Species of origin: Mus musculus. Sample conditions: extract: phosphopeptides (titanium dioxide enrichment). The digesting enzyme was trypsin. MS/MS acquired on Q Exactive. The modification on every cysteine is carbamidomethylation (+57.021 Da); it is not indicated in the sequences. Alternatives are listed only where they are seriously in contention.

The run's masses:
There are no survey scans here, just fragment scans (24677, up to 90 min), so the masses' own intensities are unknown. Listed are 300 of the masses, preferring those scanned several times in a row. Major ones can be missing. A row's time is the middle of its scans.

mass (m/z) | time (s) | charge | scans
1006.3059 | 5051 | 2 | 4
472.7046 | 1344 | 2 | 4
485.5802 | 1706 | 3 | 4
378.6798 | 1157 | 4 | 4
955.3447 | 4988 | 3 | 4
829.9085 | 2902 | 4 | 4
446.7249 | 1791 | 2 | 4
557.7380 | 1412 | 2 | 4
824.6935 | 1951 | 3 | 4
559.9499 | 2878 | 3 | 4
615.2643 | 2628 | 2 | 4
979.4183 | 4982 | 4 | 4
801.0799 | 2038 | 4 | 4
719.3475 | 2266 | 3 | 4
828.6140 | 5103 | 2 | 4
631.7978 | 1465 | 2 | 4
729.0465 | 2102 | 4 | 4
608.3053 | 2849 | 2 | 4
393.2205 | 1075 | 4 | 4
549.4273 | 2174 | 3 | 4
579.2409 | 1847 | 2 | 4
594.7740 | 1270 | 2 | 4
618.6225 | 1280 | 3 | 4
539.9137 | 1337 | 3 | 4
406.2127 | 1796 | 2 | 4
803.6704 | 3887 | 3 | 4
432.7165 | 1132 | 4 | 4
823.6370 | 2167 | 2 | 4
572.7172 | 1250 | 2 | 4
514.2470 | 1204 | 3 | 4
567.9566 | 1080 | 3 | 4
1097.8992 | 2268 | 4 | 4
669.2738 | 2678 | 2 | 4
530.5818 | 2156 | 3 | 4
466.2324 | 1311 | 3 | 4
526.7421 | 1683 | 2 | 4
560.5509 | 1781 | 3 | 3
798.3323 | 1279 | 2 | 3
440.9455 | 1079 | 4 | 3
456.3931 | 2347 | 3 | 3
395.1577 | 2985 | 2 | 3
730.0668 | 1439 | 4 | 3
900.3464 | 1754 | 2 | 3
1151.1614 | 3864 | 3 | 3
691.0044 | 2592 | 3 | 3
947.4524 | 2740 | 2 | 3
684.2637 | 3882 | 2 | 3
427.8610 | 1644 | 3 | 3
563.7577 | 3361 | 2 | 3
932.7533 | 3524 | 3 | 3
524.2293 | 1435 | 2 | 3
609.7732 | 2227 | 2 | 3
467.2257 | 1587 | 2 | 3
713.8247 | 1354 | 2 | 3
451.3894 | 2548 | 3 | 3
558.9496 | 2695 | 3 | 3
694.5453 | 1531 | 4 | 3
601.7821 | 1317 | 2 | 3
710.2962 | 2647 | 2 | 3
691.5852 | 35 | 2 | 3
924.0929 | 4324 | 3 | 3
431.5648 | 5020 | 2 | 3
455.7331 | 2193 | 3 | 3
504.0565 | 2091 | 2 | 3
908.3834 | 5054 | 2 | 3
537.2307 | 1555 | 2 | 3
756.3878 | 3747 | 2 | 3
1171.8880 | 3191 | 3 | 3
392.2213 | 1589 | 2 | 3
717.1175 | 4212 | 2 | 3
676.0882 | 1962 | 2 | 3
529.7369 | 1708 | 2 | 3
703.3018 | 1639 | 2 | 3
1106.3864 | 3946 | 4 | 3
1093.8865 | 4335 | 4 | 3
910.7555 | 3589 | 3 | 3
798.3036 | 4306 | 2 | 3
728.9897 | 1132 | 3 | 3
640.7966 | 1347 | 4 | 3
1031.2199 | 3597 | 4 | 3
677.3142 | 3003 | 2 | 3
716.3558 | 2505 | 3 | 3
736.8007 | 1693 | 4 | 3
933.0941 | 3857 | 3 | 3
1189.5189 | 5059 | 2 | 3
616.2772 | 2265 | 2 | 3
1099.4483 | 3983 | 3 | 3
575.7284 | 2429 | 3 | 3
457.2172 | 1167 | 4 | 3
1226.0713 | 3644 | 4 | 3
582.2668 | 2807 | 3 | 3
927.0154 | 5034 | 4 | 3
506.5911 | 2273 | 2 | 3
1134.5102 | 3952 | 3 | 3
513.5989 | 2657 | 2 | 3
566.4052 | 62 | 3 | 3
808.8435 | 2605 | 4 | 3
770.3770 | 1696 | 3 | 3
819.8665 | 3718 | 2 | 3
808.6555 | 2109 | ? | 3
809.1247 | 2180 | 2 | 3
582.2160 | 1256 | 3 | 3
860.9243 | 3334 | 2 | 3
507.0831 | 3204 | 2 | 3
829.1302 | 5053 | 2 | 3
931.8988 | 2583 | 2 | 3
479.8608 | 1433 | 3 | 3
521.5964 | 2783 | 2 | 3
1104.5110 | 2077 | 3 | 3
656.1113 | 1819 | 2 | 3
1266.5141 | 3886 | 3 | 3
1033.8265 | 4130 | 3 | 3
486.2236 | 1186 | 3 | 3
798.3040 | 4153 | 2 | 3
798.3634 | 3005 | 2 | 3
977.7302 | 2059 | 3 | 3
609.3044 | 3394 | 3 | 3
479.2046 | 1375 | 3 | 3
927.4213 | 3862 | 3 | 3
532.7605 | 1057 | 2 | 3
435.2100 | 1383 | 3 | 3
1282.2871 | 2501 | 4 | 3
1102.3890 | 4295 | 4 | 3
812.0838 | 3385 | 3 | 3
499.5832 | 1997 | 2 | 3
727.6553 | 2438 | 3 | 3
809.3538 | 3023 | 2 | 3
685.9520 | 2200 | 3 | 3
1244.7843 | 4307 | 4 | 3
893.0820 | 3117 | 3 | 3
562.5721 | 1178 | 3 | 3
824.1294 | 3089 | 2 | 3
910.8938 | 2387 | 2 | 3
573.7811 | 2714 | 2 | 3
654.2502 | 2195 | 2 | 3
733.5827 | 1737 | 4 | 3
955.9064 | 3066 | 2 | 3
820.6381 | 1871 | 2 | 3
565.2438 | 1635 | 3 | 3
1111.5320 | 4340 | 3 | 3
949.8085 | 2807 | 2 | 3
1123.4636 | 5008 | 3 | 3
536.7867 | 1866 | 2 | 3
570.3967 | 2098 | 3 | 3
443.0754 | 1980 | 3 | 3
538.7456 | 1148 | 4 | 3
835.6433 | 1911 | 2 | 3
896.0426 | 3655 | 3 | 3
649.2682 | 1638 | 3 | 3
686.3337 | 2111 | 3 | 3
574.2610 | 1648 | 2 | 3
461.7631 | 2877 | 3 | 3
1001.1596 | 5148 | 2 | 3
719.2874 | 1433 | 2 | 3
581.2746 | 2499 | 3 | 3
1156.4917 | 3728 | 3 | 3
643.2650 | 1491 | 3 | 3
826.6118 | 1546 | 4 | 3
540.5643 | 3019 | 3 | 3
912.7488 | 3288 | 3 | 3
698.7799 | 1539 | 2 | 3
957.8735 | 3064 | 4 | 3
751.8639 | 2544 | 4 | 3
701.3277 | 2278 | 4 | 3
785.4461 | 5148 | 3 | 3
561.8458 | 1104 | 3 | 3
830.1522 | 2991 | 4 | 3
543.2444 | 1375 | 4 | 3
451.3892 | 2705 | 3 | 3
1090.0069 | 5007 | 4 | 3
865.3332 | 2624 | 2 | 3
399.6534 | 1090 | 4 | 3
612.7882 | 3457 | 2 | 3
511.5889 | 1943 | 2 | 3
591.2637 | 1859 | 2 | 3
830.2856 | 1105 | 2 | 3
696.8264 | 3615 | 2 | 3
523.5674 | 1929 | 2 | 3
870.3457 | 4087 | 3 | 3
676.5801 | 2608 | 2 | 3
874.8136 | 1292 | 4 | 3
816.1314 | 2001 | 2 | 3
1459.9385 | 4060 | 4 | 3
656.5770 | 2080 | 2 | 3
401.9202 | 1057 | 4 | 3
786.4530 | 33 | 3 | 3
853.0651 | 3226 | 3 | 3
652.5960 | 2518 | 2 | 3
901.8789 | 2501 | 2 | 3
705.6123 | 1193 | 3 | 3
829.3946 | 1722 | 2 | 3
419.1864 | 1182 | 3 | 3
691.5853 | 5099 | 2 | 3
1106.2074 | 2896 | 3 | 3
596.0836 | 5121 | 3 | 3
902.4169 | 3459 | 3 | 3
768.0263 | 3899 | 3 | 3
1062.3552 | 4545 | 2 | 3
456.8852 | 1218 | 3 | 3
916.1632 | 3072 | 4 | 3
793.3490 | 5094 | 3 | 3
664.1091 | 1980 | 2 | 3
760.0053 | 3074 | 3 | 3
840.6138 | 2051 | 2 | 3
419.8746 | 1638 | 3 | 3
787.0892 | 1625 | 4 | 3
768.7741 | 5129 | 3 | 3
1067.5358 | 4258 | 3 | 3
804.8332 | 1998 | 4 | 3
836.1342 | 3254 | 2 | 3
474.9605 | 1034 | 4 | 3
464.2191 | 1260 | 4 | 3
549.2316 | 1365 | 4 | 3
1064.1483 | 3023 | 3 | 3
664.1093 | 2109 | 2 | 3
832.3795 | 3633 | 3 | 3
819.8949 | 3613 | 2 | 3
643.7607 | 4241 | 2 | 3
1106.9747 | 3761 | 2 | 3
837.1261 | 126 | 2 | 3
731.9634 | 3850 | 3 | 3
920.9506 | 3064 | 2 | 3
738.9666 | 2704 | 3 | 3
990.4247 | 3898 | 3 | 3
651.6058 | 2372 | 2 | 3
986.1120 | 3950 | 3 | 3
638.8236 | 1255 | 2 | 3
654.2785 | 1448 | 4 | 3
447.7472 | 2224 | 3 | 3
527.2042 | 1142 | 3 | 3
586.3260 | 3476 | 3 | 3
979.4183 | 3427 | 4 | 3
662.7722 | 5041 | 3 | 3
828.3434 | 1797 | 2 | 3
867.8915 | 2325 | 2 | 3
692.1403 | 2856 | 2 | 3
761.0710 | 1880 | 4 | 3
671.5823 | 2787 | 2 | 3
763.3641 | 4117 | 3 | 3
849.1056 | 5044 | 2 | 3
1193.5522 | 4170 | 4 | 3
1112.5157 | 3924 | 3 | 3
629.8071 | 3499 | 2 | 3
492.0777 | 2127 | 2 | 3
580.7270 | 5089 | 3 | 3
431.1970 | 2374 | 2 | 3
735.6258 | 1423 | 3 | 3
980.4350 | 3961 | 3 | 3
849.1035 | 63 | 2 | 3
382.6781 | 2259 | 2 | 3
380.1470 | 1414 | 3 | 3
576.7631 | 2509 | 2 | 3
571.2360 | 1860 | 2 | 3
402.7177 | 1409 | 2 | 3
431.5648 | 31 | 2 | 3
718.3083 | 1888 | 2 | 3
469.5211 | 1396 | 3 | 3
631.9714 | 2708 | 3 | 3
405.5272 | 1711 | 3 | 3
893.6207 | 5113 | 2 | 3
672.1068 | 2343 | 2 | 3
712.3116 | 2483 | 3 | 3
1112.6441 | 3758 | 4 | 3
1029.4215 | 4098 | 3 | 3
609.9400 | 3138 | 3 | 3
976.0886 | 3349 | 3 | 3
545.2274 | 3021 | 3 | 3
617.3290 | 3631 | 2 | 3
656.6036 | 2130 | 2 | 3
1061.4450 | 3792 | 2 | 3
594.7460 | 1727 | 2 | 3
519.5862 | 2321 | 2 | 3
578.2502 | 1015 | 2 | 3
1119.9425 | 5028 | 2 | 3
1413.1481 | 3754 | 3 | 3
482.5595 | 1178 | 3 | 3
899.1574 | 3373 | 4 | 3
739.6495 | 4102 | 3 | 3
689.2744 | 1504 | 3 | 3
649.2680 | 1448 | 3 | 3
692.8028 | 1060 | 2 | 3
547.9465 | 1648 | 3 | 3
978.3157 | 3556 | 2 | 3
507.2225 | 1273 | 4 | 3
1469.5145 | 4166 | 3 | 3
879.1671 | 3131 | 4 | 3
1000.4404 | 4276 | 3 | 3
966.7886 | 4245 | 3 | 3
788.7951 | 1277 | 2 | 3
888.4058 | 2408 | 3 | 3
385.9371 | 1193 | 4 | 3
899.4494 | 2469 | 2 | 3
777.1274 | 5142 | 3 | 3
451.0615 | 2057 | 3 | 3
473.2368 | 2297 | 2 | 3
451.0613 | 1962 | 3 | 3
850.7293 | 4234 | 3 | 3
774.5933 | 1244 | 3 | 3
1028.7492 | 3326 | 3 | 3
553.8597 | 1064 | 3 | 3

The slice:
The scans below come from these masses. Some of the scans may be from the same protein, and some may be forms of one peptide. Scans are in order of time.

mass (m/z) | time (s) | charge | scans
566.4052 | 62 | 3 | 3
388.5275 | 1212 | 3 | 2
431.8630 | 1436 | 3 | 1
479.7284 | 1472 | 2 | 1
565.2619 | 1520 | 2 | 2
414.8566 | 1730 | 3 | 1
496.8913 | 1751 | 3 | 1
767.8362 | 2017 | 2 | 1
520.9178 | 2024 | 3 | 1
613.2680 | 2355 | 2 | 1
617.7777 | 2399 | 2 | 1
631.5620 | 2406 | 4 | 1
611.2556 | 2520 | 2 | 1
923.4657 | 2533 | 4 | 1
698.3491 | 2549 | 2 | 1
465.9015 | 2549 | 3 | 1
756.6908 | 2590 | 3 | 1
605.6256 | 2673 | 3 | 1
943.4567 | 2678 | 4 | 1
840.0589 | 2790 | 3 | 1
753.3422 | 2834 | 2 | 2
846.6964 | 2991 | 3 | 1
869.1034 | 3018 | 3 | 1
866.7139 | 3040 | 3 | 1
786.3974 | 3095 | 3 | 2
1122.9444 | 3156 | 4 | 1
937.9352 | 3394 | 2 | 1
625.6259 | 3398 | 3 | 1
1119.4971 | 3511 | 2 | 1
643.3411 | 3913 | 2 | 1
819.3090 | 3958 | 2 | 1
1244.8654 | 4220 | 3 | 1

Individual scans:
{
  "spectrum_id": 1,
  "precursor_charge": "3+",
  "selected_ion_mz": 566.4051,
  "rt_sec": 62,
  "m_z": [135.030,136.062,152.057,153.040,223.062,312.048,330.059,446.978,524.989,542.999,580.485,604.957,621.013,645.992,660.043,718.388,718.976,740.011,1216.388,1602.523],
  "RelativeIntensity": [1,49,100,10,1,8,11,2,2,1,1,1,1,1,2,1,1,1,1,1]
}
Plausible peptides: not identified

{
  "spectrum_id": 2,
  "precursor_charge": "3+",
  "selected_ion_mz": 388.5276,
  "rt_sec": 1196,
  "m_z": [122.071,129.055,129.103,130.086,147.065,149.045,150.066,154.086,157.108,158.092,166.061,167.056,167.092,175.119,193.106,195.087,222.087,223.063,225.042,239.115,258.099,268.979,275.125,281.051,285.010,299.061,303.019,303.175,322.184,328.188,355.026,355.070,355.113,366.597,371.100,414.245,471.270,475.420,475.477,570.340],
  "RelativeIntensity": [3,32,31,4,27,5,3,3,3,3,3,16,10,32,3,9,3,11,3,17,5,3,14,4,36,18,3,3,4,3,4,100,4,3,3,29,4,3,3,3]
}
Plausible peptides: unassigned

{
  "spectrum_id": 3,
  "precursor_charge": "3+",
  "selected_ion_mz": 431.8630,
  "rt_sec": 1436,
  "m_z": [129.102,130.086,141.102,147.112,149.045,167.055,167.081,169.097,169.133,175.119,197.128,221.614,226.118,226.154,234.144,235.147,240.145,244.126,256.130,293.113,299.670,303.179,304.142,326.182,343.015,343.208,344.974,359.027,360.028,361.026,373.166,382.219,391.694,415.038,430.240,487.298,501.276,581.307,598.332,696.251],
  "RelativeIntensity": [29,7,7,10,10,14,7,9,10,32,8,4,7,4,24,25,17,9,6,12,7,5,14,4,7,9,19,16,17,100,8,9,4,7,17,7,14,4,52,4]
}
Plausible peptides:
1. M(ox)RS(ph)PQPASPAR	99%
Fragment assignments:
- y1, 175.119
- y3, 343.208
- y4, 430.240
- y5, 501.276
- y6, 598.332
- y6(2+), 299.670
- b2, 304.142
- b5, 696.251
- y3-17, 326.182
- y6-17, 581.307
- b2-64, 240.145
- b3-98, 373.166
- internal-PAS, 256.130

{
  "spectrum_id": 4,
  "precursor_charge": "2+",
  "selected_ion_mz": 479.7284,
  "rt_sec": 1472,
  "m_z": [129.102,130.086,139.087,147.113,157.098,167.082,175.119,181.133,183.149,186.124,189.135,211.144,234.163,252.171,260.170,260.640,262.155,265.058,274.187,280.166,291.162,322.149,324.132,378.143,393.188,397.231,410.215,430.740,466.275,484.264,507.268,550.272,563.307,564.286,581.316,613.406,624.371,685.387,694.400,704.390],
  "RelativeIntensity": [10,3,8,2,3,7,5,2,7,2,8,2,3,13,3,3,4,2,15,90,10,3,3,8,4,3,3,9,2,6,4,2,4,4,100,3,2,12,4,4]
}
Plausible peptides:
1. S(ph)PIYRSR	90%
Fragment assignments:
- y1, 175.119
- y4, 581.316
- y4(2+), 291.162
- y5, 694.400
- b2, 265.058
- b3, 378.143
- y4-18, 563.307
- y4-17, 564.286
- b2-98, 167.082
- b3-98, 280.166
- p-98(2+), 430.740
- internal-PI-28, 183.149
- internal-PI, 211.144

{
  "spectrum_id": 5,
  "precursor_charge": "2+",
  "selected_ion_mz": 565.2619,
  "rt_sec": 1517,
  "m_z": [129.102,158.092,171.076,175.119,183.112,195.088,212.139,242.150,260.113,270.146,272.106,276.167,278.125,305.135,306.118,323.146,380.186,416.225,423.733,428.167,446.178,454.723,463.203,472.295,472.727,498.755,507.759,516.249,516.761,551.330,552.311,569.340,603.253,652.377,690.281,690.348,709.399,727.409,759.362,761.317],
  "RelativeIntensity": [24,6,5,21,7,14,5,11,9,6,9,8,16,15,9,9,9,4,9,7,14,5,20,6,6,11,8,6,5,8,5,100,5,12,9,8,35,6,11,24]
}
Plausible peptides:
1. ANHGT(ph)PPLSR	95%
Fragment assignments:
- y1, 175.119
- y5, 569.340
- b3, 323.146
- y5-18, 551.330
- y5-17, 552.311
- y5-18(2+), 276.167
- y6-98, 652.377
- y7-98, 709.399
- y8-98(2+), 423.733
- b3-18, 305.135
- b3-17, 306.118
- b5-98, 463.203
- a2, 158.092
- internal-HG, 195.088

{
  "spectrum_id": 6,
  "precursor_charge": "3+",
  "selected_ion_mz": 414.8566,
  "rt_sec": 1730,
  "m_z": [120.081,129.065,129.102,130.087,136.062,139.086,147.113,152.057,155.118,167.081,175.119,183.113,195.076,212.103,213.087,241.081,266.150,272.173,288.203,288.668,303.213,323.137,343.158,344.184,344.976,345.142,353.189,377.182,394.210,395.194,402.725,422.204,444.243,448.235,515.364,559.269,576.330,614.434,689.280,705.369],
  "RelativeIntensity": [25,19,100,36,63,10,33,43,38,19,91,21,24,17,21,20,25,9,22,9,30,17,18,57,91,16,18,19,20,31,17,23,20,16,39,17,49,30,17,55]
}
Plausible peptides:
1. QET(ph)VECLRK	99%
Fragment assignments:
- y1, 147.113
- y2, 303.213
- y4, 576.330
- y4(2+), 288.668
- y5, 705.369
- y5(2+), 353.189
- y6(2+), 402.725
- y1-18, 129.102
- y1-17, 130.087
- y5-18(2+), 344.184
- y6-17(2+), 394.210
- y7-98(2+), 444.243
- b2-17, 241.081
- internal-ECLR, 559.269

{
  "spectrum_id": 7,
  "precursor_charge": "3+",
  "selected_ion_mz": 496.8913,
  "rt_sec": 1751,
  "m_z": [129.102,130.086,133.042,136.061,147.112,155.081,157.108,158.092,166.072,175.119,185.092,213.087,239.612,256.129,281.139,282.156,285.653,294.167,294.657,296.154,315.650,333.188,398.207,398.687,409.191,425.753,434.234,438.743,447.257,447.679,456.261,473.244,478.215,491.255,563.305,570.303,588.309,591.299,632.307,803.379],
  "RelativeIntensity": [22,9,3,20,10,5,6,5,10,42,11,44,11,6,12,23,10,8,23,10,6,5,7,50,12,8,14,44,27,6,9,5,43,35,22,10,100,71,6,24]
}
Plausible peptides:
1. RHDS(ph)LPDPGTASR	99%
Fragment assignments:
- y1, 175.119
- y3, 333.188
- y4, 434.234
- y5, 491.255
- y6, 588.309
- y6(2+), 294.657
- b2, 294.167
- b3, 409.191
- y1-18, 157.108
- y1-17, 158.092
- y5-18, 473.244
- y6-18, 570.303
- y6-18(2+), 285.653
- b4-98, 478.215
- b4-98(2+), 239.612
- b5-98, 591.299
- b5-98(2+), 296.154
- b7-98, 803.379
- internal-PG, 155.081
- internal-PD-28, 185.092
- internal-PD, 213.087
- internal-PGT, 256.129

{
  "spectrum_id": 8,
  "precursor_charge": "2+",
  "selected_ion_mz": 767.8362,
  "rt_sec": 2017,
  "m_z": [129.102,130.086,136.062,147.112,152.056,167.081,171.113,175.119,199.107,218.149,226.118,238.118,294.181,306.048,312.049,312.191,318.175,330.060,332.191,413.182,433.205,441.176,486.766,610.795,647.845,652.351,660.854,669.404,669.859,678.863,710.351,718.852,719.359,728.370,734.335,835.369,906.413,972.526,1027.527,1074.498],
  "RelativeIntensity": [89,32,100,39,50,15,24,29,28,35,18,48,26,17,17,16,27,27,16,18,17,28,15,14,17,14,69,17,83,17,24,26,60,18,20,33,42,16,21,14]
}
Plausible peptides:
1. TPLS(ph)NS(ph)RSSLNAK	20%
2. TPLS(ph)NSRS(ph)SLNAK	15%
3. TPLSNS(ph)RS(ph)SLNAK	15%
4. TPLS(ph)NSRSS(ph)LNAK	10%
Same sequence; the site is what is uncertain.
Fragment assignments (top candidate):
- y1, 147.112
- y2, 218.149
- y3, 332.191
- b2, 199.107
- b3, 312.191
- y1-18, 129.102
- y1-17, 130.086
- b3-18, 294.181
- a2, 171.113
- p-98(2+), 718.852

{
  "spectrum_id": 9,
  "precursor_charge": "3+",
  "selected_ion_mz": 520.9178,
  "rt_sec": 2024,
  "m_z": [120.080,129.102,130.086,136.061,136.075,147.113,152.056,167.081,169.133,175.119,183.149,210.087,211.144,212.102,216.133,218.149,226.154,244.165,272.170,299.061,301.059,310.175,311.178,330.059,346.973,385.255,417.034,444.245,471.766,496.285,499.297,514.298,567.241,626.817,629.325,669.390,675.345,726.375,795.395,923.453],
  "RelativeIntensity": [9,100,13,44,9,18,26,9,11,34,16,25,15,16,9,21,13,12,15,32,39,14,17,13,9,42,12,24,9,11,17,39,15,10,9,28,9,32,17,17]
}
Plausible peptides:
1. LPNSKQS(ph)PDEPLR	98%
Fragment assignments:
- y1, 175.119
- y3, 385.255
- y4, 514.298
- y5, 629.325
- y6, 726.375
- b2, 211.144
- y4-18, 496.285
- y7-98, 795.395
- y8-98, 923.453
- y11-98(2+), 626.817
- y12-98(2+), 675.345
- a2, 183.149

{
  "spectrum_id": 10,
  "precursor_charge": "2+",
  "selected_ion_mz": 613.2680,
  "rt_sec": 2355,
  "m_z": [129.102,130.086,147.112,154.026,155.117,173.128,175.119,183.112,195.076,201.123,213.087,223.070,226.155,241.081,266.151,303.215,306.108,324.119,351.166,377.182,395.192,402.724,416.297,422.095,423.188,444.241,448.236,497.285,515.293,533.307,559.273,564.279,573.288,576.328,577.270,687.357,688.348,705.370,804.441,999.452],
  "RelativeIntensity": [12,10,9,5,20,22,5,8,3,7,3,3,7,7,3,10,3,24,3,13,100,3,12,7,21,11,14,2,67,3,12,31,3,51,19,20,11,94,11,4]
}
Relative to scan 6, the neutral mass is about 17.03 Da lighter. Shared peaks include scan 6's y1, y2, y4, y5 and y6(2+).
Plausible peptides:
1. (pyro)-QET(ph)VECLRK	99%
Fragment assignments:
- y1, 147.112
- y2, 303.215
- y3, 416.297
- y4, 576.328
- y5, 705.370
- y6, 804.441
- y6(2+), 402.724
- b2, 241.081
- b3, 422.095
- y1-18, 129.102
- y1-17, 130.086
- y5-18, 687.357
- y5-17, 688.348
- y7-98(2+), 444.241
- b2-18, 223.070
- b3-98, 324.119
- b4-98, 423.188
- a2, 213.087
- p-98(2+), 564.279

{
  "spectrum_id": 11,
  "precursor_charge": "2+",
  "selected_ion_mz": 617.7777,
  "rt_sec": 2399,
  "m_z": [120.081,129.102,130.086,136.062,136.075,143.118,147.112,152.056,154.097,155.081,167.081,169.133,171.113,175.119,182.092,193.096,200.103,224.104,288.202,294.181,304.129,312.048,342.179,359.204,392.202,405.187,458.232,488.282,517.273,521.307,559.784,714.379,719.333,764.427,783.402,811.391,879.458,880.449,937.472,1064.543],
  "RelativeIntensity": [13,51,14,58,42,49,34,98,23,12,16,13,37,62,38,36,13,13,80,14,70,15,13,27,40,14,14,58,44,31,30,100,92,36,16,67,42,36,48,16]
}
Plausible peptides:
1. QAGPS(ph)PEAELR	99%
Fragment assignments:
- y1, 175.119
- y2, 288.202
- y4, 488.282
- y6, 714.379
- b2, 200.103
- y7-98, 783.402
- y7-98(2+), 392.202
- y8-98, 880.449
- y9-98, 937.472
- b2-18, 182.092

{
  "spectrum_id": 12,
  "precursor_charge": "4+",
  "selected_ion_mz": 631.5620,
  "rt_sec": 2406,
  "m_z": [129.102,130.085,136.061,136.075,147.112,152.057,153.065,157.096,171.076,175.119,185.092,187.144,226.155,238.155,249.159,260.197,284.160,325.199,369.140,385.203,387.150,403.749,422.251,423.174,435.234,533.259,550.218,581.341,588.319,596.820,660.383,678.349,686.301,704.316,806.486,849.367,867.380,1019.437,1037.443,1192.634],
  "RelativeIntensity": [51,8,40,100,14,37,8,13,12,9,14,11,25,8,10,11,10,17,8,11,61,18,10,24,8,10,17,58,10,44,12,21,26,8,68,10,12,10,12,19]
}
Plausible peptides:
1. VRS(ph)PPSYSTLYPSSDPKPSHLK	90%
Fragment assignments:
- y1, 147.112
- y2, 260.197
- y5, 581.341
- y7, 806.486
- y7(2+), 403.749
- y11, 1192.634
- y11(2+), 596.820
- y12(2+), 678.349
- b3, 423.174
- b6, 704.316
- b7, 867.380
- y1-18, 129.102
- y1-17, 130.085
- b3-98, 325.199
- b4-98, 422.251
- b6-18, 686.301
- b7-18, 849.367
- b7-98(2+), 385.203
- b9-18, 1037.443
- internal-PS-28, 157.096
- internal-PS, 185.092
- internal-PK, 226.155
- internal-PSSD, 387.150
- internal-PSHL, 435.234
- internal-PKPSHL, 660.383
- imm(Y), 136.075

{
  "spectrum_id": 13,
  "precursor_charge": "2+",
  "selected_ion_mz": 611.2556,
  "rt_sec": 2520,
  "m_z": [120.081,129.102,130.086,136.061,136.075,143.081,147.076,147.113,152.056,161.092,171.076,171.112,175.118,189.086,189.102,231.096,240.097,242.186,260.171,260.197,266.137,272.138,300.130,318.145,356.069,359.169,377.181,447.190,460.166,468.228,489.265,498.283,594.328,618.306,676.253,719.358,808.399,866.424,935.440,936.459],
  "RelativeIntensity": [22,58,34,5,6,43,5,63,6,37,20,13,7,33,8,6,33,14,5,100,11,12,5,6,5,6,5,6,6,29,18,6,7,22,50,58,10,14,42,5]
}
Plausible peptides:
1. STS(ph)FTENDLK	99%
Fragment assignments:
- y1, 147.113
- y2, 260.197
- y4, 489.265
- y5, 618.306
- y6, 719.358
- y7, 866.424
- b2, 189.086
- y1-18, 129.102
- y1-17, 130.086
- y2-18, 242.186
- y8-98, 935.440
- y8-98(2+), 468.228
- b2-18, 171.076
- a2, 161.092
- internal-TE, 231.096
- internal-TEND, 460.166
- imm(F), 120.081

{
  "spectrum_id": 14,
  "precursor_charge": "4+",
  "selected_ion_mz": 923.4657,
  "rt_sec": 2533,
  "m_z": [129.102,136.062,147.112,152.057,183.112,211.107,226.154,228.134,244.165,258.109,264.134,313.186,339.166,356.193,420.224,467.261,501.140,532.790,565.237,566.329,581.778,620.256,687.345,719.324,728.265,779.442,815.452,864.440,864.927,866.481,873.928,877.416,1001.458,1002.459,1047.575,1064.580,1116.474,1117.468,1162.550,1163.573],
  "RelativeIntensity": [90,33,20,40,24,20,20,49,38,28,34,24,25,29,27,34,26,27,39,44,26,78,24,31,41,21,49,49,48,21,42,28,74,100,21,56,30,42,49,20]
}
Plausible peptides:
1. LNQEALQTGRPLS(ph)PIGHAPGPSVKPTSPSKPGS(ph)PK	80%
2. LNQEALQT(ph)GRPLSPIGHAPGPSVKPTSPSKPGS(ph)PK	10%
Same sequence; the site is what is uncertain.
Fragment assignments (top candidate):
- y1, 147.112
- y2, 244.165
- y5, 565.237
- y8, 877.416
- y11, 1162.550
- y11(2+), 581.778
- y17(2+), 864.440
- b2, 228.134
- b3, 356.193
- y1-18, 129.102
- y2-18, 226.154
- y3-98, 313.186
- y5-98, 467.261
- y8-98, 779.442
- y11-98, 1064.580
- y11-98(2+), 532.790
- y17-98(2+), 815.452
- b2-17, 211.107
- b3-17, 339.166
- internal-PGPSVK, 566.329

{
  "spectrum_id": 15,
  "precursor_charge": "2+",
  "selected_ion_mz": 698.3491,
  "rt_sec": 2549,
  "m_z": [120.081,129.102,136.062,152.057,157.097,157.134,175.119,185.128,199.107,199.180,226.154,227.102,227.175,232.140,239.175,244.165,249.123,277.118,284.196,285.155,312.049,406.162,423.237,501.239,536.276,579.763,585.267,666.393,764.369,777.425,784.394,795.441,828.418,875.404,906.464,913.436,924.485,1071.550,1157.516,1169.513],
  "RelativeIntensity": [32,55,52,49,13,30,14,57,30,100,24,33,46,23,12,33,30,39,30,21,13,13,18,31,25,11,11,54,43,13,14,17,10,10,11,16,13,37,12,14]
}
Plausible peptides:
1. LIFEEPKQS(ph)PK	99%
Fragment assignments:
- y2, 244.165
- y6, 764.369
- y9, 1169.513
- y9(2+), 585.267
- b2, 227.175
- y1-18, 129.102
- y2-18, 226.154
- y6-98, 666.393
- y7-98, 795.441
- y7-18, 875.404
- y8-98, 924.485
- y9-98, 1071.550
- y9-98(2+), 536.276
- a2, 199.180
- internal-FEE, 406.162
- imm(F), 120.081

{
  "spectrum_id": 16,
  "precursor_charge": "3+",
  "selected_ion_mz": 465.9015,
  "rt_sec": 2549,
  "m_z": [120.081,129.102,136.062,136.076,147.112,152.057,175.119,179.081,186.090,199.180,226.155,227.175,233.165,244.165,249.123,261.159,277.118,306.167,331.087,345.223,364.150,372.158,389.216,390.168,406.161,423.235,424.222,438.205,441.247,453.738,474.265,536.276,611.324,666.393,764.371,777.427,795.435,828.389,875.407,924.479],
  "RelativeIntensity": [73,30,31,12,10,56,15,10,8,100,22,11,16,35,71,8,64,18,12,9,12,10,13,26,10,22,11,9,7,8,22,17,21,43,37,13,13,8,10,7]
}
Same neutral mass as scan 15, in a different charge state and at about the same time. Shared peaks include scan 15's b2, y2 and y6.
Plausible peptides:
1. LIFEEPKQS(ph)PK	99%
Fragment assignments:
- y1, 147.112
- y2, 244.165
- y6, 764.371
- b2, 227.175
- y1-18, 129.102
- y2-18, 226.155
- y4-98, 441.247
- y6-98, 666.393
- y7-98, 795.435
- y7-18, 875.407
- y7-18(2+), 438.205
- y8-98, 924.479
- y9-98(2+), 536.276
- a2, 199.180
- internal-IF-28, 233.165
- internal-FE-28, 249.123
- internal-IF, 261.159
- internal-FE, 277.118
- internal-FEE, 406.161
- imm(F), 120.081

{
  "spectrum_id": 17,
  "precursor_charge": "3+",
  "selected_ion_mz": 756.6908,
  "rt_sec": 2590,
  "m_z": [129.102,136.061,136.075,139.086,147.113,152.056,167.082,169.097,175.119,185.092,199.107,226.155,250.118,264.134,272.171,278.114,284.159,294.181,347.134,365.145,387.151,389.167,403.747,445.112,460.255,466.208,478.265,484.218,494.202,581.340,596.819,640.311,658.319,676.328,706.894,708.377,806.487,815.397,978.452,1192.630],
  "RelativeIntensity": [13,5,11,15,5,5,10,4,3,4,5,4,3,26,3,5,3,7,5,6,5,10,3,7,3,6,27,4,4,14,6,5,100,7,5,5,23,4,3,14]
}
Compared with scan 12, this peptide measures about 255.17 Da lighter. Shared peaks include scan 12's y1, y5, y7, y7(2+), y11 and y11(2+).
Plausible peptides:
1. S(ph)PPSYSTLYPSSDPKPSHLK	60%
2. SPPSYS(ph)TLYPSSDPKPSHLK	10%
3. SPPS(ph)YSTLYPSSDPKPSHLK	10%
4. SPPSYST(ph)LYPSSDPKPSHLK	10%
Same sequence; the site is what is uncertain.
Fragment assignments (top candidate):
- y1, 147.113
- y5, 581.340
- y7, 806.487
- y7(2+), 403.747
- y11, 1192.630
- y11(2+), 596.819
- y1-18, 129.102
- b2-98, 167.082
- b3-98, 264.134
- b8-98, 815.397
- b9-98, 978.452
- internal-PSSD, 387.151
- imm(Y), 136.075

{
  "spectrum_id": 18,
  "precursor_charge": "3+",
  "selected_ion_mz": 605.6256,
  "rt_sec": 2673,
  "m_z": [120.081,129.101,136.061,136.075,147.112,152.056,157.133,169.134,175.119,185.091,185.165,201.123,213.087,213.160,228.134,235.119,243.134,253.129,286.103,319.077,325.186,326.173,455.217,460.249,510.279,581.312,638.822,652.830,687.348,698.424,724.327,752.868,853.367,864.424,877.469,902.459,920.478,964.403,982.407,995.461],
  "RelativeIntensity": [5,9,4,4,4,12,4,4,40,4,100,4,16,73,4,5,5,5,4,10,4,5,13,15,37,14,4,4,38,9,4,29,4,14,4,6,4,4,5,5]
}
Plausible peptides:
1. IVMPDLEPSRS(ph)PTHR	85%
2. IVMPDLEPS(ph)RSPTHR	10%
Same sequence; the site is what is uncertain.
Fragment assignments (top candidate):
- y1, 175.119
- y4, 510.279
- b2, 213.160
- y8-98(2+), 460.249
- y10-98(2+), 581.312
- y11-98(2+), 638.822
- y12-98(2+), 687.348
- y13-98(2+), 752.868
- b12-98(2+), 652.830
- a2, 185.165
- internal-PS, 185.091
- internal-PD, 213.087
- internal-LE, 243.134
- internal-PDL, 326.173
- internal-PDLE, 455.217

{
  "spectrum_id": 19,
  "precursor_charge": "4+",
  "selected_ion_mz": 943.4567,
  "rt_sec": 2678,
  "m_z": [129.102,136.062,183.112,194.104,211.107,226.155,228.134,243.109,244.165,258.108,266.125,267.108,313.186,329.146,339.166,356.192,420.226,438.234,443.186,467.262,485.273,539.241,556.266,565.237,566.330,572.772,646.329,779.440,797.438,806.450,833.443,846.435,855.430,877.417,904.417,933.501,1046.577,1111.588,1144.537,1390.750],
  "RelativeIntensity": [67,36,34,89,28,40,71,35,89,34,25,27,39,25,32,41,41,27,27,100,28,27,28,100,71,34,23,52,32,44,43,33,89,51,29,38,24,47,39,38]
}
Plausible peptides:
1. LNQEALQTGRPLS(ph)PIGHAPGPSVKPTS(ph)PSKPGS(ph)PK	85%
Fragment assignments:
- y2, 244.165
- y5, 565.237
- y8, 877.417
- y17(2+), 904.417
- b2, 228.134
- b3, 356.192
- b5, 556.266
- b10, 1111.588
- y1-18, 129.102
- y2-18, 226.155
- y3-98, 313.186
- y5-98, 467.262
- y8-98, 779.440
- y11-98, 1144.537
- y11-98(2+), 572.772
- y17-98(2+), 855.430
- b2-17, 211.107
- b3-17, 339.166
- b5-17, 539.241
- b13-98, 1390.750
- b18-98(2+), 933.501
- internal-NQ, 243.109
- internal-QE, 258.108
- internal-GHA, 266.125
- internal-QEA, 329.146
- internal-PGPSV, 438.234
- internal-NQEA, 443.186
- internal-PGPSVK, 566.330

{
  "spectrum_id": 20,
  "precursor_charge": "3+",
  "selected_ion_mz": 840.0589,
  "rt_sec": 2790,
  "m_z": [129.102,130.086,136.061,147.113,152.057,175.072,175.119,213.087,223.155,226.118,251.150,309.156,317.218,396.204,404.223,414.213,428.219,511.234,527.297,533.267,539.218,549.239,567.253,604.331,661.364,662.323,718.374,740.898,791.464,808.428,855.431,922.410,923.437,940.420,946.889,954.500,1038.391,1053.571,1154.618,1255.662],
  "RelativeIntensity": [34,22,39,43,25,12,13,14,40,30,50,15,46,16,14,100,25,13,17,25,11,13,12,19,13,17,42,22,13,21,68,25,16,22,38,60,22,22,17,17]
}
Plausible peptides:
1. SSSS(ph)VHLMEPQTTVVHNATDGIK	45%
2. SSS(ph)SVHLMEPQTTVVHNATDGIK	45%
Same sequence; the site is what is uncertain.
Fragment assignments (top candidate):
- y1, 147.113
- y3, 317.218
- y6, 604.331
- y7, 718.374
- y8, 855.431
- y8(2+), 428.219
- y9, 954.500
- y10, 1053.571
- y11, 1154.618
- y12, 1255.662
- y14(2+), 740.898
- b2, 175.072
- b9, 1038.391
- y1-18, 129.102
- y1-17, 130.086
- b6-98, 567.253
- b9-98, 940.420
- internal-HL-28, 223.155
- internal-PQ, 226.118
- internal-HL, 251.150
- internal-HLME, 511.234

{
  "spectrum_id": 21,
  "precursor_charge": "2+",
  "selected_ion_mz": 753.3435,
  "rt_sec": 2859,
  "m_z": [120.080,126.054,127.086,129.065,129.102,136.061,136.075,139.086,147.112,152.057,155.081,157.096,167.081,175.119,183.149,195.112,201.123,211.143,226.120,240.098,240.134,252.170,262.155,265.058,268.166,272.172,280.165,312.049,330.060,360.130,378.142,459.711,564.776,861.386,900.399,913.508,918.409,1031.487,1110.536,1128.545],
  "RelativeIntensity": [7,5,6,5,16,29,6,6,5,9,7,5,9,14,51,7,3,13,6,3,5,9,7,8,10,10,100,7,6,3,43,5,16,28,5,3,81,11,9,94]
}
Plausible peptides:
1. S(ph)PLPIGPSSCASPR	99%
Fragment assignments:
- y1, 175.119
- y2, 272.172
- y8, 861.386
- y9, 918.409
- y9(2+), 459.711
- y10, 1031.487
- y11, 1128.545
- y11(2+), 564.776
- b2, 265.058
- b3, 378.142
- y9-18, 900.399
- y11-18, 1110.536
- b2-98, 167.081
- b3-98, 280.165
- b3-18, 360.130
- internal-GP-28, 127.086
- internal-GP, 155.081
- internal-PL-28, 183.149
- internal-PL, 211.143
- internal-PIG, 268.166

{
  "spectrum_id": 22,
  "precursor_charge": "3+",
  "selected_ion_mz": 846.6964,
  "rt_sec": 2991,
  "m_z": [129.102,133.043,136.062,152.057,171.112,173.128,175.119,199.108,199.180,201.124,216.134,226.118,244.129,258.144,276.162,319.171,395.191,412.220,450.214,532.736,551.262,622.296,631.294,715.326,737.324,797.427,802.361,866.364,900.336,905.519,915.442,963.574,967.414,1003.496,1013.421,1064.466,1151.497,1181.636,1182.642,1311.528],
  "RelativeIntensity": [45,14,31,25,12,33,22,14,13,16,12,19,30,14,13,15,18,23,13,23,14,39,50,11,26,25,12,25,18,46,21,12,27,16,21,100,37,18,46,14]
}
Plausible peptides:
1. SLSKS(ph)DSDLLTCSPTEDATMGSR	40%
2. SLS(ph)KSDSDLLTCSPTEDATMGSR	35%
3. SLSKSDS(ph)DLLTCSPTEDATMGSR	20%
Same sequence; the site is what is uncertain.
Fragment assignments (top candidate):
- y1, 175.119
- y3, 319.171
- y4, 450.214
- y5, 551.262
- y6, 622.296
- y7, 737.324
- y8, 866.364
- y9, 967.414
- y10, 1064.466
- y10(2+), 532.736
- y11, 1151.497
- y12, 1311.528
- b2, 201.124
- b8, 900.336
- b9, 1013.421
- b8-98, 802.361
- b9-98, 915.442
- a2, 173.128
- internal-PT-28, 171.112
- internal-PT, 199.108
- internal-SK, 216.134
- imm(C(cam)), 133.043

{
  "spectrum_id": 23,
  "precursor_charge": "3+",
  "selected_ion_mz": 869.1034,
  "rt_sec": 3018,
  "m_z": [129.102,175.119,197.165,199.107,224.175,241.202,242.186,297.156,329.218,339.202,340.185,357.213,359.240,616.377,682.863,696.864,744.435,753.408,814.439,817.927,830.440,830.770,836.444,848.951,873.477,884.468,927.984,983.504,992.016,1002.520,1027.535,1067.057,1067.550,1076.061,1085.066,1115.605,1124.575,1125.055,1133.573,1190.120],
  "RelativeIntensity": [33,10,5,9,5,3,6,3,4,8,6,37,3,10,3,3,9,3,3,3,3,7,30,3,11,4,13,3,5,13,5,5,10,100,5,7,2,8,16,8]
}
Plausible peptides:
1. KLDPAQSAS(ph)RENLLEEQGSIALR	98%
Fragment assignments:
- y1, 175.119
- y3, 359.240
- y6, 616.377
- y7, 744.435
- y8, 873.477
- y9, 1002.520
- y10, 1115.605
- y14(2+), 814.439
- y20(2+), 1125.055
- b2, 242.186
- b3, 357.213
- y15-98(2+), 848.951
- y16-98(2+), 884.468
- y17-98(2+), 927.984
- y18-98(2+), 992.016
- y19-98(2+), 1027.535
- y20-98(2+), 1076.061
- y21-98(2+), 1133.573
- y22-98(2+), 1190.120
- b2-18, 224.175
- b3-18, 339.202
- b3-17, 340.185
- b13-98(2+), 696.864
- b14-98(2+), 753.408
- b15-98(2+), 817.927
- a3, 329.218
- p-98(3+), 836.444
- internal-PAQ, 297.156

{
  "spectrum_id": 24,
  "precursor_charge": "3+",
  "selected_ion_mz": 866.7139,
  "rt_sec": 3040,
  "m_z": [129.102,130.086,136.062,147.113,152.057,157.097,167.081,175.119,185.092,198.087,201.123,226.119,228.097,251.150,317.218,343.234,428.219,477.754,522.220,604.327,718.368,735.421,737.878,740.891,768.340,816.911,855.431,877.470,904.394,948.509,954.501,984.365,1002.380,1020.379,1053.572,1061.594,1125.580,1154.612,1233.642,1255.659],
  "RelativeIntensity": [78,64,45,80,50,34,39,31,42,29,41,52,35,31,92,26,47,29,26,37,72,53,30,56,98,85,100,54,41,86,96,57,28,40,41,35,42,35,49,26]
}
Plausible peptides:
1. SS(ph)SS(ph)VHLMEPQTTVVHNATDGIK	20%
2. SS(ph)S(ph)SVHLMEPQTTVVHNATDGIK	20%
3. SSS(ph)S(ph)VHLMEPQTTVVHNATDGIK	15%
4. S(ph)SSS(ph)VHLMEPQTTVVHNATDGIK	10%
Same sequence; the site is what is uncertain.
Fragment assignments (top candidate):
- y1, 147.113
- y3, 317.218
- y6, 604.327
- y7, 718.368
- y8, 855.431
- y8(2+), 428.219
- y9, 954.501
- y9(2+), 477.754
- y10, 1053.572
- y11, 1154.612
- y12, 1255.659
- y14(2+), 740.891
- y1-18, 129.102
- y1-17, 130.086
- b9-98, 1020.379
- internal-TV, 201.123
- internal-PQ, 226.119
- internal-HL, 251.150

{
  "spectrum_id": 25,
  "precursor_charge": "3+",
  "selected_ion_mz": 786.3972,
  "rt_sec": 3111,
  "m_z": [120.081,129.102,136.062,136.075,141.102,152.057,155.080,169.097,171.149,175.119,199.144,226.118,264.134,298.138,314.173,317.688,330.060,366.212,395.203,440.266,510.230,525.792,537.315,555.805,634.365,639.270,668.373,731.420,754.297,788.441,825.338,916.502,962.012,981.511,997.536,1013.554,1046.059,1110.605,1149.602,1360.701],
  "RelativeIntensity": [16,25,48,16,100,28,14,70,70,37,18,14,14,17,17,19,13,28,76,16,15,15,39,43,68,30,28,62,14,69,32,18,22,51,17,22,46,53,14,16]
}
Plausible peptides:
1. PAPAETLRPFS(ph)PPQGPPPPPAR	65%
2. PAPAET(ph)LRPFSPPQGPPPPPAR	35%
Same sequence; the site is what is uncertain.
Fragment assignments (top candidate):
- y1, 175.119
- y4, 440.266
- y5, 537.315
- y6, 634.365
- y6(2+), 317.688
- y7, 731.420
- y7(2+), 366.212
- y8, 788.441
- y9, 916.502
- y10, 1013.554
- y11, 1110.605
- y11(2+), 555.805
- b2, 169.097
- y18-98(2+), 962.012
- y19-98(2+), 997.536
- y20-98(2+), 1046.059
- b11-98, 1149.602
- a2, 141.102
- internal-GP, 155.080
- internal-PQ, 226.118
- internal-PAE, 298.138
- internal-PAETLR, 668.373
- imm(F), 120.081

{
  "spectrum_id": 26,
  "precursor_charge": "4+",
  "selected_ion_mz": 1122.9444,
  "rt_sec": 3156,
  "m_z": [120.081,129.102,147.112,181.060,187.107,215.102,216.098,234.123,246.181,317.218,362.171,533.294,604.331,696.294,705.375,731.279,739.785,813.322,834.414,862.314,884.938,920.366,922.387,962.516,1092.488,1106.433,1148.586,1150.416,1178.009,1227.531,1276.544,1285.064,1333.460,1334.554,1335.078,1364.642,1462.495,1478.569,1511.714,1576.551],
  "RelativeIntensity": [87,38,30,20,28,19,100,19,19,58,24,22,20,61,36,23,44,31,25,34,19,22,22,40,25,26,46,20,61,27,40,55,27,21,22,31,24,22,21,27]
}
Plausible peptides:
1. SQLDDHPES(ph)DEENFVDVGDDS(ph)DDEKFTDADKETATDAVK	99%
Fragment assignments:
- y1, 147.112
- y2, 246.181
- y3, 317.218
- y5, 533.294
- y6, 604.331
- y7, 705.375
- y8, 834.414
- y9, 962.516
- y11, 1148.586
- y13, 1364.642
- y14, 1511.714
- y16(2+), 884.938
- y23(2+), 1276.544
- b2, 216.098
- b6, 696.294
- b8, 922.387
- b11, 1333.460
- b12, 1462.495
- b13, 1576.551
- b14(2+), 862.314
- y1-18, 129.102
- y22-98(2+), 1178.009
- y23-98(2+), 1227.531
- y24-98(2+), 1285.064
- b10-98, 1106.433
- b13-98, 1478.569
- b13-98(2+), 739.785
- b14-98(2+), 813.322
- b16-98(2+), 920.366
- internal-VD-28, 187.107
- internal-VD, 215.102
- internal-FVD, 362.171
- imm(F), 120.081

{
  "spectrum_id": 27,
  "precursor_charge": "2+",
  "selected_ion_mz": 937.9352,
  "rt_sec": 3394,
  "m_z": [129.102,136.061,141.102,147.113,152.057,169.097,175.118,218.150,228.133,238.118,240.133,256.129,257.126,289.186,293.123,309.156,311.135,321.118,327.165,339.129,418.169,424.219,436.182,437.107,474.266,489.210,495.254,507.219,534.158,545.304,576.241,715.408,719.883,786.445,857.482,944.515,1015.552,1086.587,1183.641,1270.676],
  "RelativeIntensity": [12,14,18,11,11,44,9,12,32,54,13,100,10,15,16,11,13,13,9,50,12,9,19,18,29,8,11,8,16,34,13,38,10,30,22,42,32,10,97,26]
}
Plausible peptides:
1. (pyro)-QSS(ph)APASPAASAAGLAGQAAK	55%
2. (pyro)-QS(ph)SAPASPAASAAGLAGQAAK	40%
Same sequence; the site is what is uncertain.
Fragment assignments (top candidate):
- y1, 147.113
- y2, 218.150
- y3, 289.186
- y5, 474.266
- y6, 545.304
- y8, 715.408
- y9, 786.445
- y10, 857.482
- y11, 944.515
- y12, 1015.552
- y13, 1086.587
- y14, 1183.641
- y15, 1270.676
- y17(2+), 719.883
- b4, 437.107
- b5, 534.158
- y1-18, 129.102
- b4-98, 339.129
- b5-98, 436.182
- b6-98, 507.219
- internal-AP-28, 141.102
- internal-AP, 169.097
- internal-PAS-18, 238.118
- internal-APA, 240.133
- internal-PAS, 256.129
- internal-AGQ, 257.126
- internal-APAS, 327.165
- internal-PASPA, 424.219
- internal-PASPAA, 495.254

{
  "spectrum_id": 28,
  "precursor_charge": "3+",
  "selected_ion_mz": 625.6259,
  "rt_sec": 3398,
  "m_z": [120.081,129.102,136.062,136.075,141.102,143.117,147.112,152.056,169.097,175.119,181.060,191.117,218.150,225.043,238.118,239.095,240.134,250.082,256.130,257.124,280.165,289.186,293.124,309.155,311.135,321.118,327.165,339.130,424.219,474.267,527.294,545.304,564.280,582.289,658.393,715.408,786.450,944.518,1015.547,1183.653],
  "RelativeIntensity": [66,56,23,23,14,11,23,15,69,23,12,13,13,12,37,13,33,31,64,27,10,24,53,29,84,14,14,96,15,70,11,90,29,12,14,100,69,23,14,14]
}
Plausible peptides:
1. (pyro)-QSSAPAS(ph)PAASAAGLAGQAAK	40%
2. (pyro)-QS(ph)SAPASPAASAAGLAGQAAK	35%
3. (pyro)-QSS(ph)APASPAASAAGLAGQAAK	25%
Same sequence; the site is what is uncertain.
Fragment assignments (top candidate):
- y1, 147.112
- y2, 218.150
- y3, 289.186
- y5, 474.267
- y6, 545.304
- y7, 658.393
- y8, 715.408
- y9, 786.450
- y11, 944.518
- y12, 1015.547
- y14, 1183.653
- y1-18, 129.102
- b2-18, 181.060
- b4-18, 339.130
- internal-AP-28, 141.102
- internal-AP, 169.097
- internal-SAP-18, 238.118
- internal-APA, 240.134
- internal-SAP, 256.130
- internal-AGQ, 257.124
- internal-SAPA, 327.165

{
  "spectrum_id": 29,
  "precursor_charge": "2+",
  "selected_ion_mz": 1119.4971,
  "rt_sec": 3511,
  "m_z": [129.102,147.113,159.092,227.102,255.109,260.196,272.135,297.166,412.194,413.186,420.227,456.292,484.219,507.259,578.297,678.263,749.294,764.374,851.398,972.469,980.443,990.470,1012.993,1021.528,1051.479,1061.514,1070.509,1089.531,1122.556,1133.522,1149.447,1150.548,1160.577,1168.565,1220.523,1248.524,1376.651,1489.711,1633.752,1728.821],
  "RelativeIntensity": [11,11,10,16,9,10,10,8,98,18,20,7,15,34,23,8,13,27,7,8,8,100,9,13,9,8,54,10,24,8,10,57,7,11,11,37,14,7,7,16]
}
Plausible peptides:
1. DRAS(ph)PAAAEEAVPEWASCLK	99%
Fragment assignments:
- y1, 147.113
- y2, 260.196
- y3, 420.227
- y4, 507.259
- y5, 578.297
- y6, 764.374
- y8, 990.470
- y9, 1089.531
- y10, 1160.577
- y13, 1489.711
- y16, 1728.821
- b2, 272.135
- b6, 678.263
- b7, 749.294
- b11, 1149.447
- b12, 1248.524
- y1-18, 129.102
- y8-18, 972.469
- y19-98(2+), 1012.993
- b2-17, 255.109
- b4-98, 412.194
- b9-98, 851.398
- b10-98, 980.443
- b11-98, 1051.479
- b12-98, 1150.548
- b14-98, 1376.651
- b16-98, 1633.752
- a12, 1220.523
- p-98(2+), 1070.509
- internal-PE, 227.102
- internal-PEWA, 484.219
- imm(W), 159.092

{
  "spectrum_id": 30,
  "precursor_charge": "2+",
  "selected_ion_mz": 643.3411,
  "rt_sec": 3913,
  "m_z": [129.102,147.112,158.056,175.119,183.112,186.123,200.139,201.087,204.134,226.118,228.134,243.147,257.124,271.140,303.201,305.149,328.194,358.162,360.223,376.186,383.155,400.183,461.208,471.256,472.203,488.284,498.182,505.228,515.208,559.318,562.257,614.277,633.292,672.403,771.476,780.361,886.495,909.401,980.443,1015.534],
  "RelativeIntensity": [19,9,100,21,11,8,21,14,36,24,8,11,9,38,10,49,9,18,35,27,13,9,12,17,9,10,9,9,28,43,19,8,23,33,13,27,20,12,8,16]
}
Plausible peptides:
1. (ac)-GKEQELLEAAR	45%
Fragment assignments:
- y1, 175.119
- y5, 559.318
- y6, 672.403
- b2, 228.134
- b5, 614.277
- y6-17(2+), 328.194
- a2, 200.139

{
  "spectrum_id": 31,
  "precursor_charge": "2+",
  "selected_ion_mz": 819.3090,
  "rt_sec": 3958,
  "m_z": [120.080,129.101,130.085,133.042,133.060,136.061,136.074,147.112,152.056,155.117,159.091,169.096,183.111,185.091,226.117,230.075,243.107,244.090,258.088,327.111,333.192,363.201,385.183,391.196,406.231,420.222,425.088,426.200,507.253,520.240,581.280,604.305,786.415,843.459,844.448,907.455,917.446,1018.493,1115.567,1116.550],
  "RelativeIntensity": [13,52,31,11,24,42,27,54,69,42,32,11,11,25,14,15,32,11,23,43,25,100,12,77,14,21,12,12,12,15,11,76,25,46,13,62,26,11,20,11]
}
Plausible peptides:
1. CPS(ph)PTMS(ph)LPSSWK	98%
Fragment assignments:
- y1, 147.112
- y2, 333.192
- y3, 420.222
- y4, 507.253
- y5, 604.305
- b2, 258.088
- b3, 425.088
- y1-18, 129.101
- y1-17, 130.085
- y7-98, 786.415
- y8-98, 917.446
- y9-98, 1018.493
- b3-98, 327.111
- a1, 133.042
- imm(W), 159.091

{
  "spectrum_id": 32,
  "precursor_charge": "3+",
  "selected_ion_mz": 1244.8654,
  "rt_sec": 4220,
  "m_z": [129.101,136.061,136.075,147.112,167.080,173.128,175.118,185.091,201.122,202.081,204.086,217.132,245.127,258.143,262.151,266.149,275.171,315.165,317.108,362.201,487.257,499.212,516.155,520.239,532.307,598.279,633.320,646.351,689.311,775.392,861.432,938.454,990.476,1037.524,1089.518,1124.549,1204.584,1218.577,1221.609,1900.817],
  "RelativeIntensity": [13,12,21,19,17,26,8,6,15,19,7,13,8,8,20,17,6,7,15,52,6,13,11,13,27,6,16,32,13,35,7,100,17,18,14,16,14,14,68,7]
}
Plausible peptides:
1. SLNS(ph)DVSCPFLESDLAYSDDDTPSVYENGLSQK	30%
2. SLNSDVS(ph)CPFLESDLAYSDDDTPSVYENGLSQK	15%
3. SLNSDVSCPFLESDLAYS(ph)DDDTPSVYENGLSQK	15%
4. SLNSDVSCPFLES(ph)DLAYSDDDTPSVYENGLSQK	10%
Same sequence; the site is what is uncertain.
Fragment assignments (top candidate):
- y1, 147.112
- y2, 275.171
- y3, 362.201
- y5, 532.307
- y6, 646.351
- y7, 775.392
- y8, 938.454
- y9, 1037.524
- y10, 1124.549
- y11, 1221.609
- b2, 201.122
- b3, 315.165
- y1-18, 129.101
- y2-17, 258.143
- y11-17, 1204.584
- y17-17, 1900.817
- b5-98, 499.212
- b6-98, 598.279
- a2, 173.128
- internal-PS-18, 167.080
- internal-PS, 185.091
- internal-PF-28, 217.132
- internal-PF, 245.127
- internal-PFLE, 487.257
- internal-PFLESD, 689.311
- imm(Y), 136.075

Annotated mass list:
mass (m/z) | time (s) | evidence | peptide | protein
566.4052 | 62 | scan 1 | unknown | -
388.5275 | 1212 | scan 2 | unknown | -
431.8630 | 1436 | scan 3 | M(ox)RS(ph)PQPASPAR | Synpo
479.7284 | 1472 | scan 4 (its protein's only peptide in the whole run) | S(ph)PIYRSR | Thada (rests on one peptide)
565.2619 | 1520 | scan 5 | ANHGT(ph)PPLSR | Synpo
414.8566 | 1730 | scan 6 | QET(ph)VECLRK | Camk2g
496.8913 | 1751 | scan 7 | RHDS(ph)LPDPGTASR | Anks1a
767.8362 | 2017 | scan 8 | TPLS(ph)NS(ph)RSSLNAK (only a guess) | Kcnd2, if the peptide is right
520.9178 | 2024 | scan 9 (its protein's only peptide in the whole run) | LPNSKQS(ph)PDEPLR | Tardbp (rests on one peptide)
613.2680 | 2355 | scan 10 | (pyro)-QET(ph)VECLRK | Camk2g
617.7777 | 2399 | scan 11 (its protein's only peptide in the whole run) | QAGPS(ph)PEAELR | Rrs1 (rests on one peptide)
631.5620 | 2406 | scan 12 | VRS(ph)PPSYSTLYPSSDPKPSHLK | Synpo
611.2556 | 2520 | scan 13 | STS(ph)FTENDLK | Synpo
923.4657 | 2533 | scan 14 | LNQEALQTGRPLS(ph)PIGHAPGPSVKPTSPSKPGS(ph)PK (site uncertain) | Synpo
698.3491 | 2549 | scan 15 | LIFEEPKQS(ph)PK | Trim56
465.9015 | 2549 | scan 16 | LIFEEPKQS(ph)PK | Trim56
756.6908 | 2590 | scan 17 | S(ph)PPSYSTLYPSSDPKPSHLK (site uncertain) | Synpo
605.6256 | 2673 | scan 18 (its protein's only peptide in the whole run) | IVMPDLEPSRS(ph)PTHR (site uncertain) | Nktr (rests on one peptide)
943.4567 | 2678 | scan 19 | LNQEALQTGRPLS(ph)PIGHAPGPSVKPTS(ph)PSKPGS(ph)PK | Synpo
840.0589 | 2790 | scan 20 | SSSS(ph)VHLMEPQTTVVHNATDGIK (site uncertain) | Camk2g
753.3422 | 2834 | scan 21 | S(ph)PLPIGPSSCASPR | Synpo
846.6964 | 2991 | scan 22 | SLSKS(ph)DSDLLTCSPTEDATMGSR (site uncertain) | Anks1a
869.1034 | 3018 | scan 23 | KLDPAQSAS(ph)RENLLEEQGSIALR | Sptan1
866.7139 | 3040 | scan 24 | SS(ph)SS(ph)VHLMEPQTTVVHNATDGIK (only a guess) | Camk2g, if the peptide is right
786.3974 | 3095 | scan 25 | PAPAETLRPFS(ph)PPQGPPPPPAR (site uncertain) | Synpo
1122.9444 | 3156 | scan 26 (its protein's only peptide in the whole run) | SQLDDHPES(ph)DEENFVDVGDDS(ph)DDEKFTDADKETATDAVK | Cebpz (rests on one peptide)
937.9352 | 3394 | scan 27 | (pyro)-QSS(ph)APASPAASAAGLAGQAAK (site uncertain) | Camk2g
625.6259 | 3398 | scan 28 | (pyro)-QSSAPAS(ph)PAASAAGLAGQAAK (site uncertain) | Camk2g
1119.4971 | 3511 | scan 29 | DRAS(ph)PAAAEEAVPEWASCLK | Synpo
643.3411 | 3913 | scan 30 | (ac)-GKEQELLEAAR (only a guess) | Anks1a, if the peptide is right
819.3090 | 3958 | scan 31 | CPS(ph)PTMS(ph)LPSSWK | Synpo
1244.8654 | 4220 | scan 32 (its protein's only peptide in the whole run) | SLNS(ph)DVSCPFLESDLAYSDDDTPSVYENGLSQK (only a guess) | Atad2, if the peptide is right (rests on one peptide)

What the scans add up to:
- Scans 3, 5, 12, 13, 14, 17, 19, 21, 25, 29 and 31: 10 peptides of Synaptopodin (Synpo, E9Q3E2). These scans cover residues 65-74, 132-141, 190-224, 565-586, 669-688, 738-750, 978-1010 and 1023-1036 of its 1100 residues.
- Scans 6, 10, 20, 27 and 28: 3 peptides of Calcium/calmodulin-dependent protein kinase II gamma (Camk2g, A0A286YCB8). These scans cover residues 91-99, 125-145 and 161-183 of its 224 residues. Scan 24 may belong here too.
- Scans 7 and 22: 2 peptides of Ankyrin repeat and SAM domain-containing protein 1A (Anks1a, P59672). These scans cover residues 638-660 and 900-912 of its 1150 residues. Scan 30 may belong here too.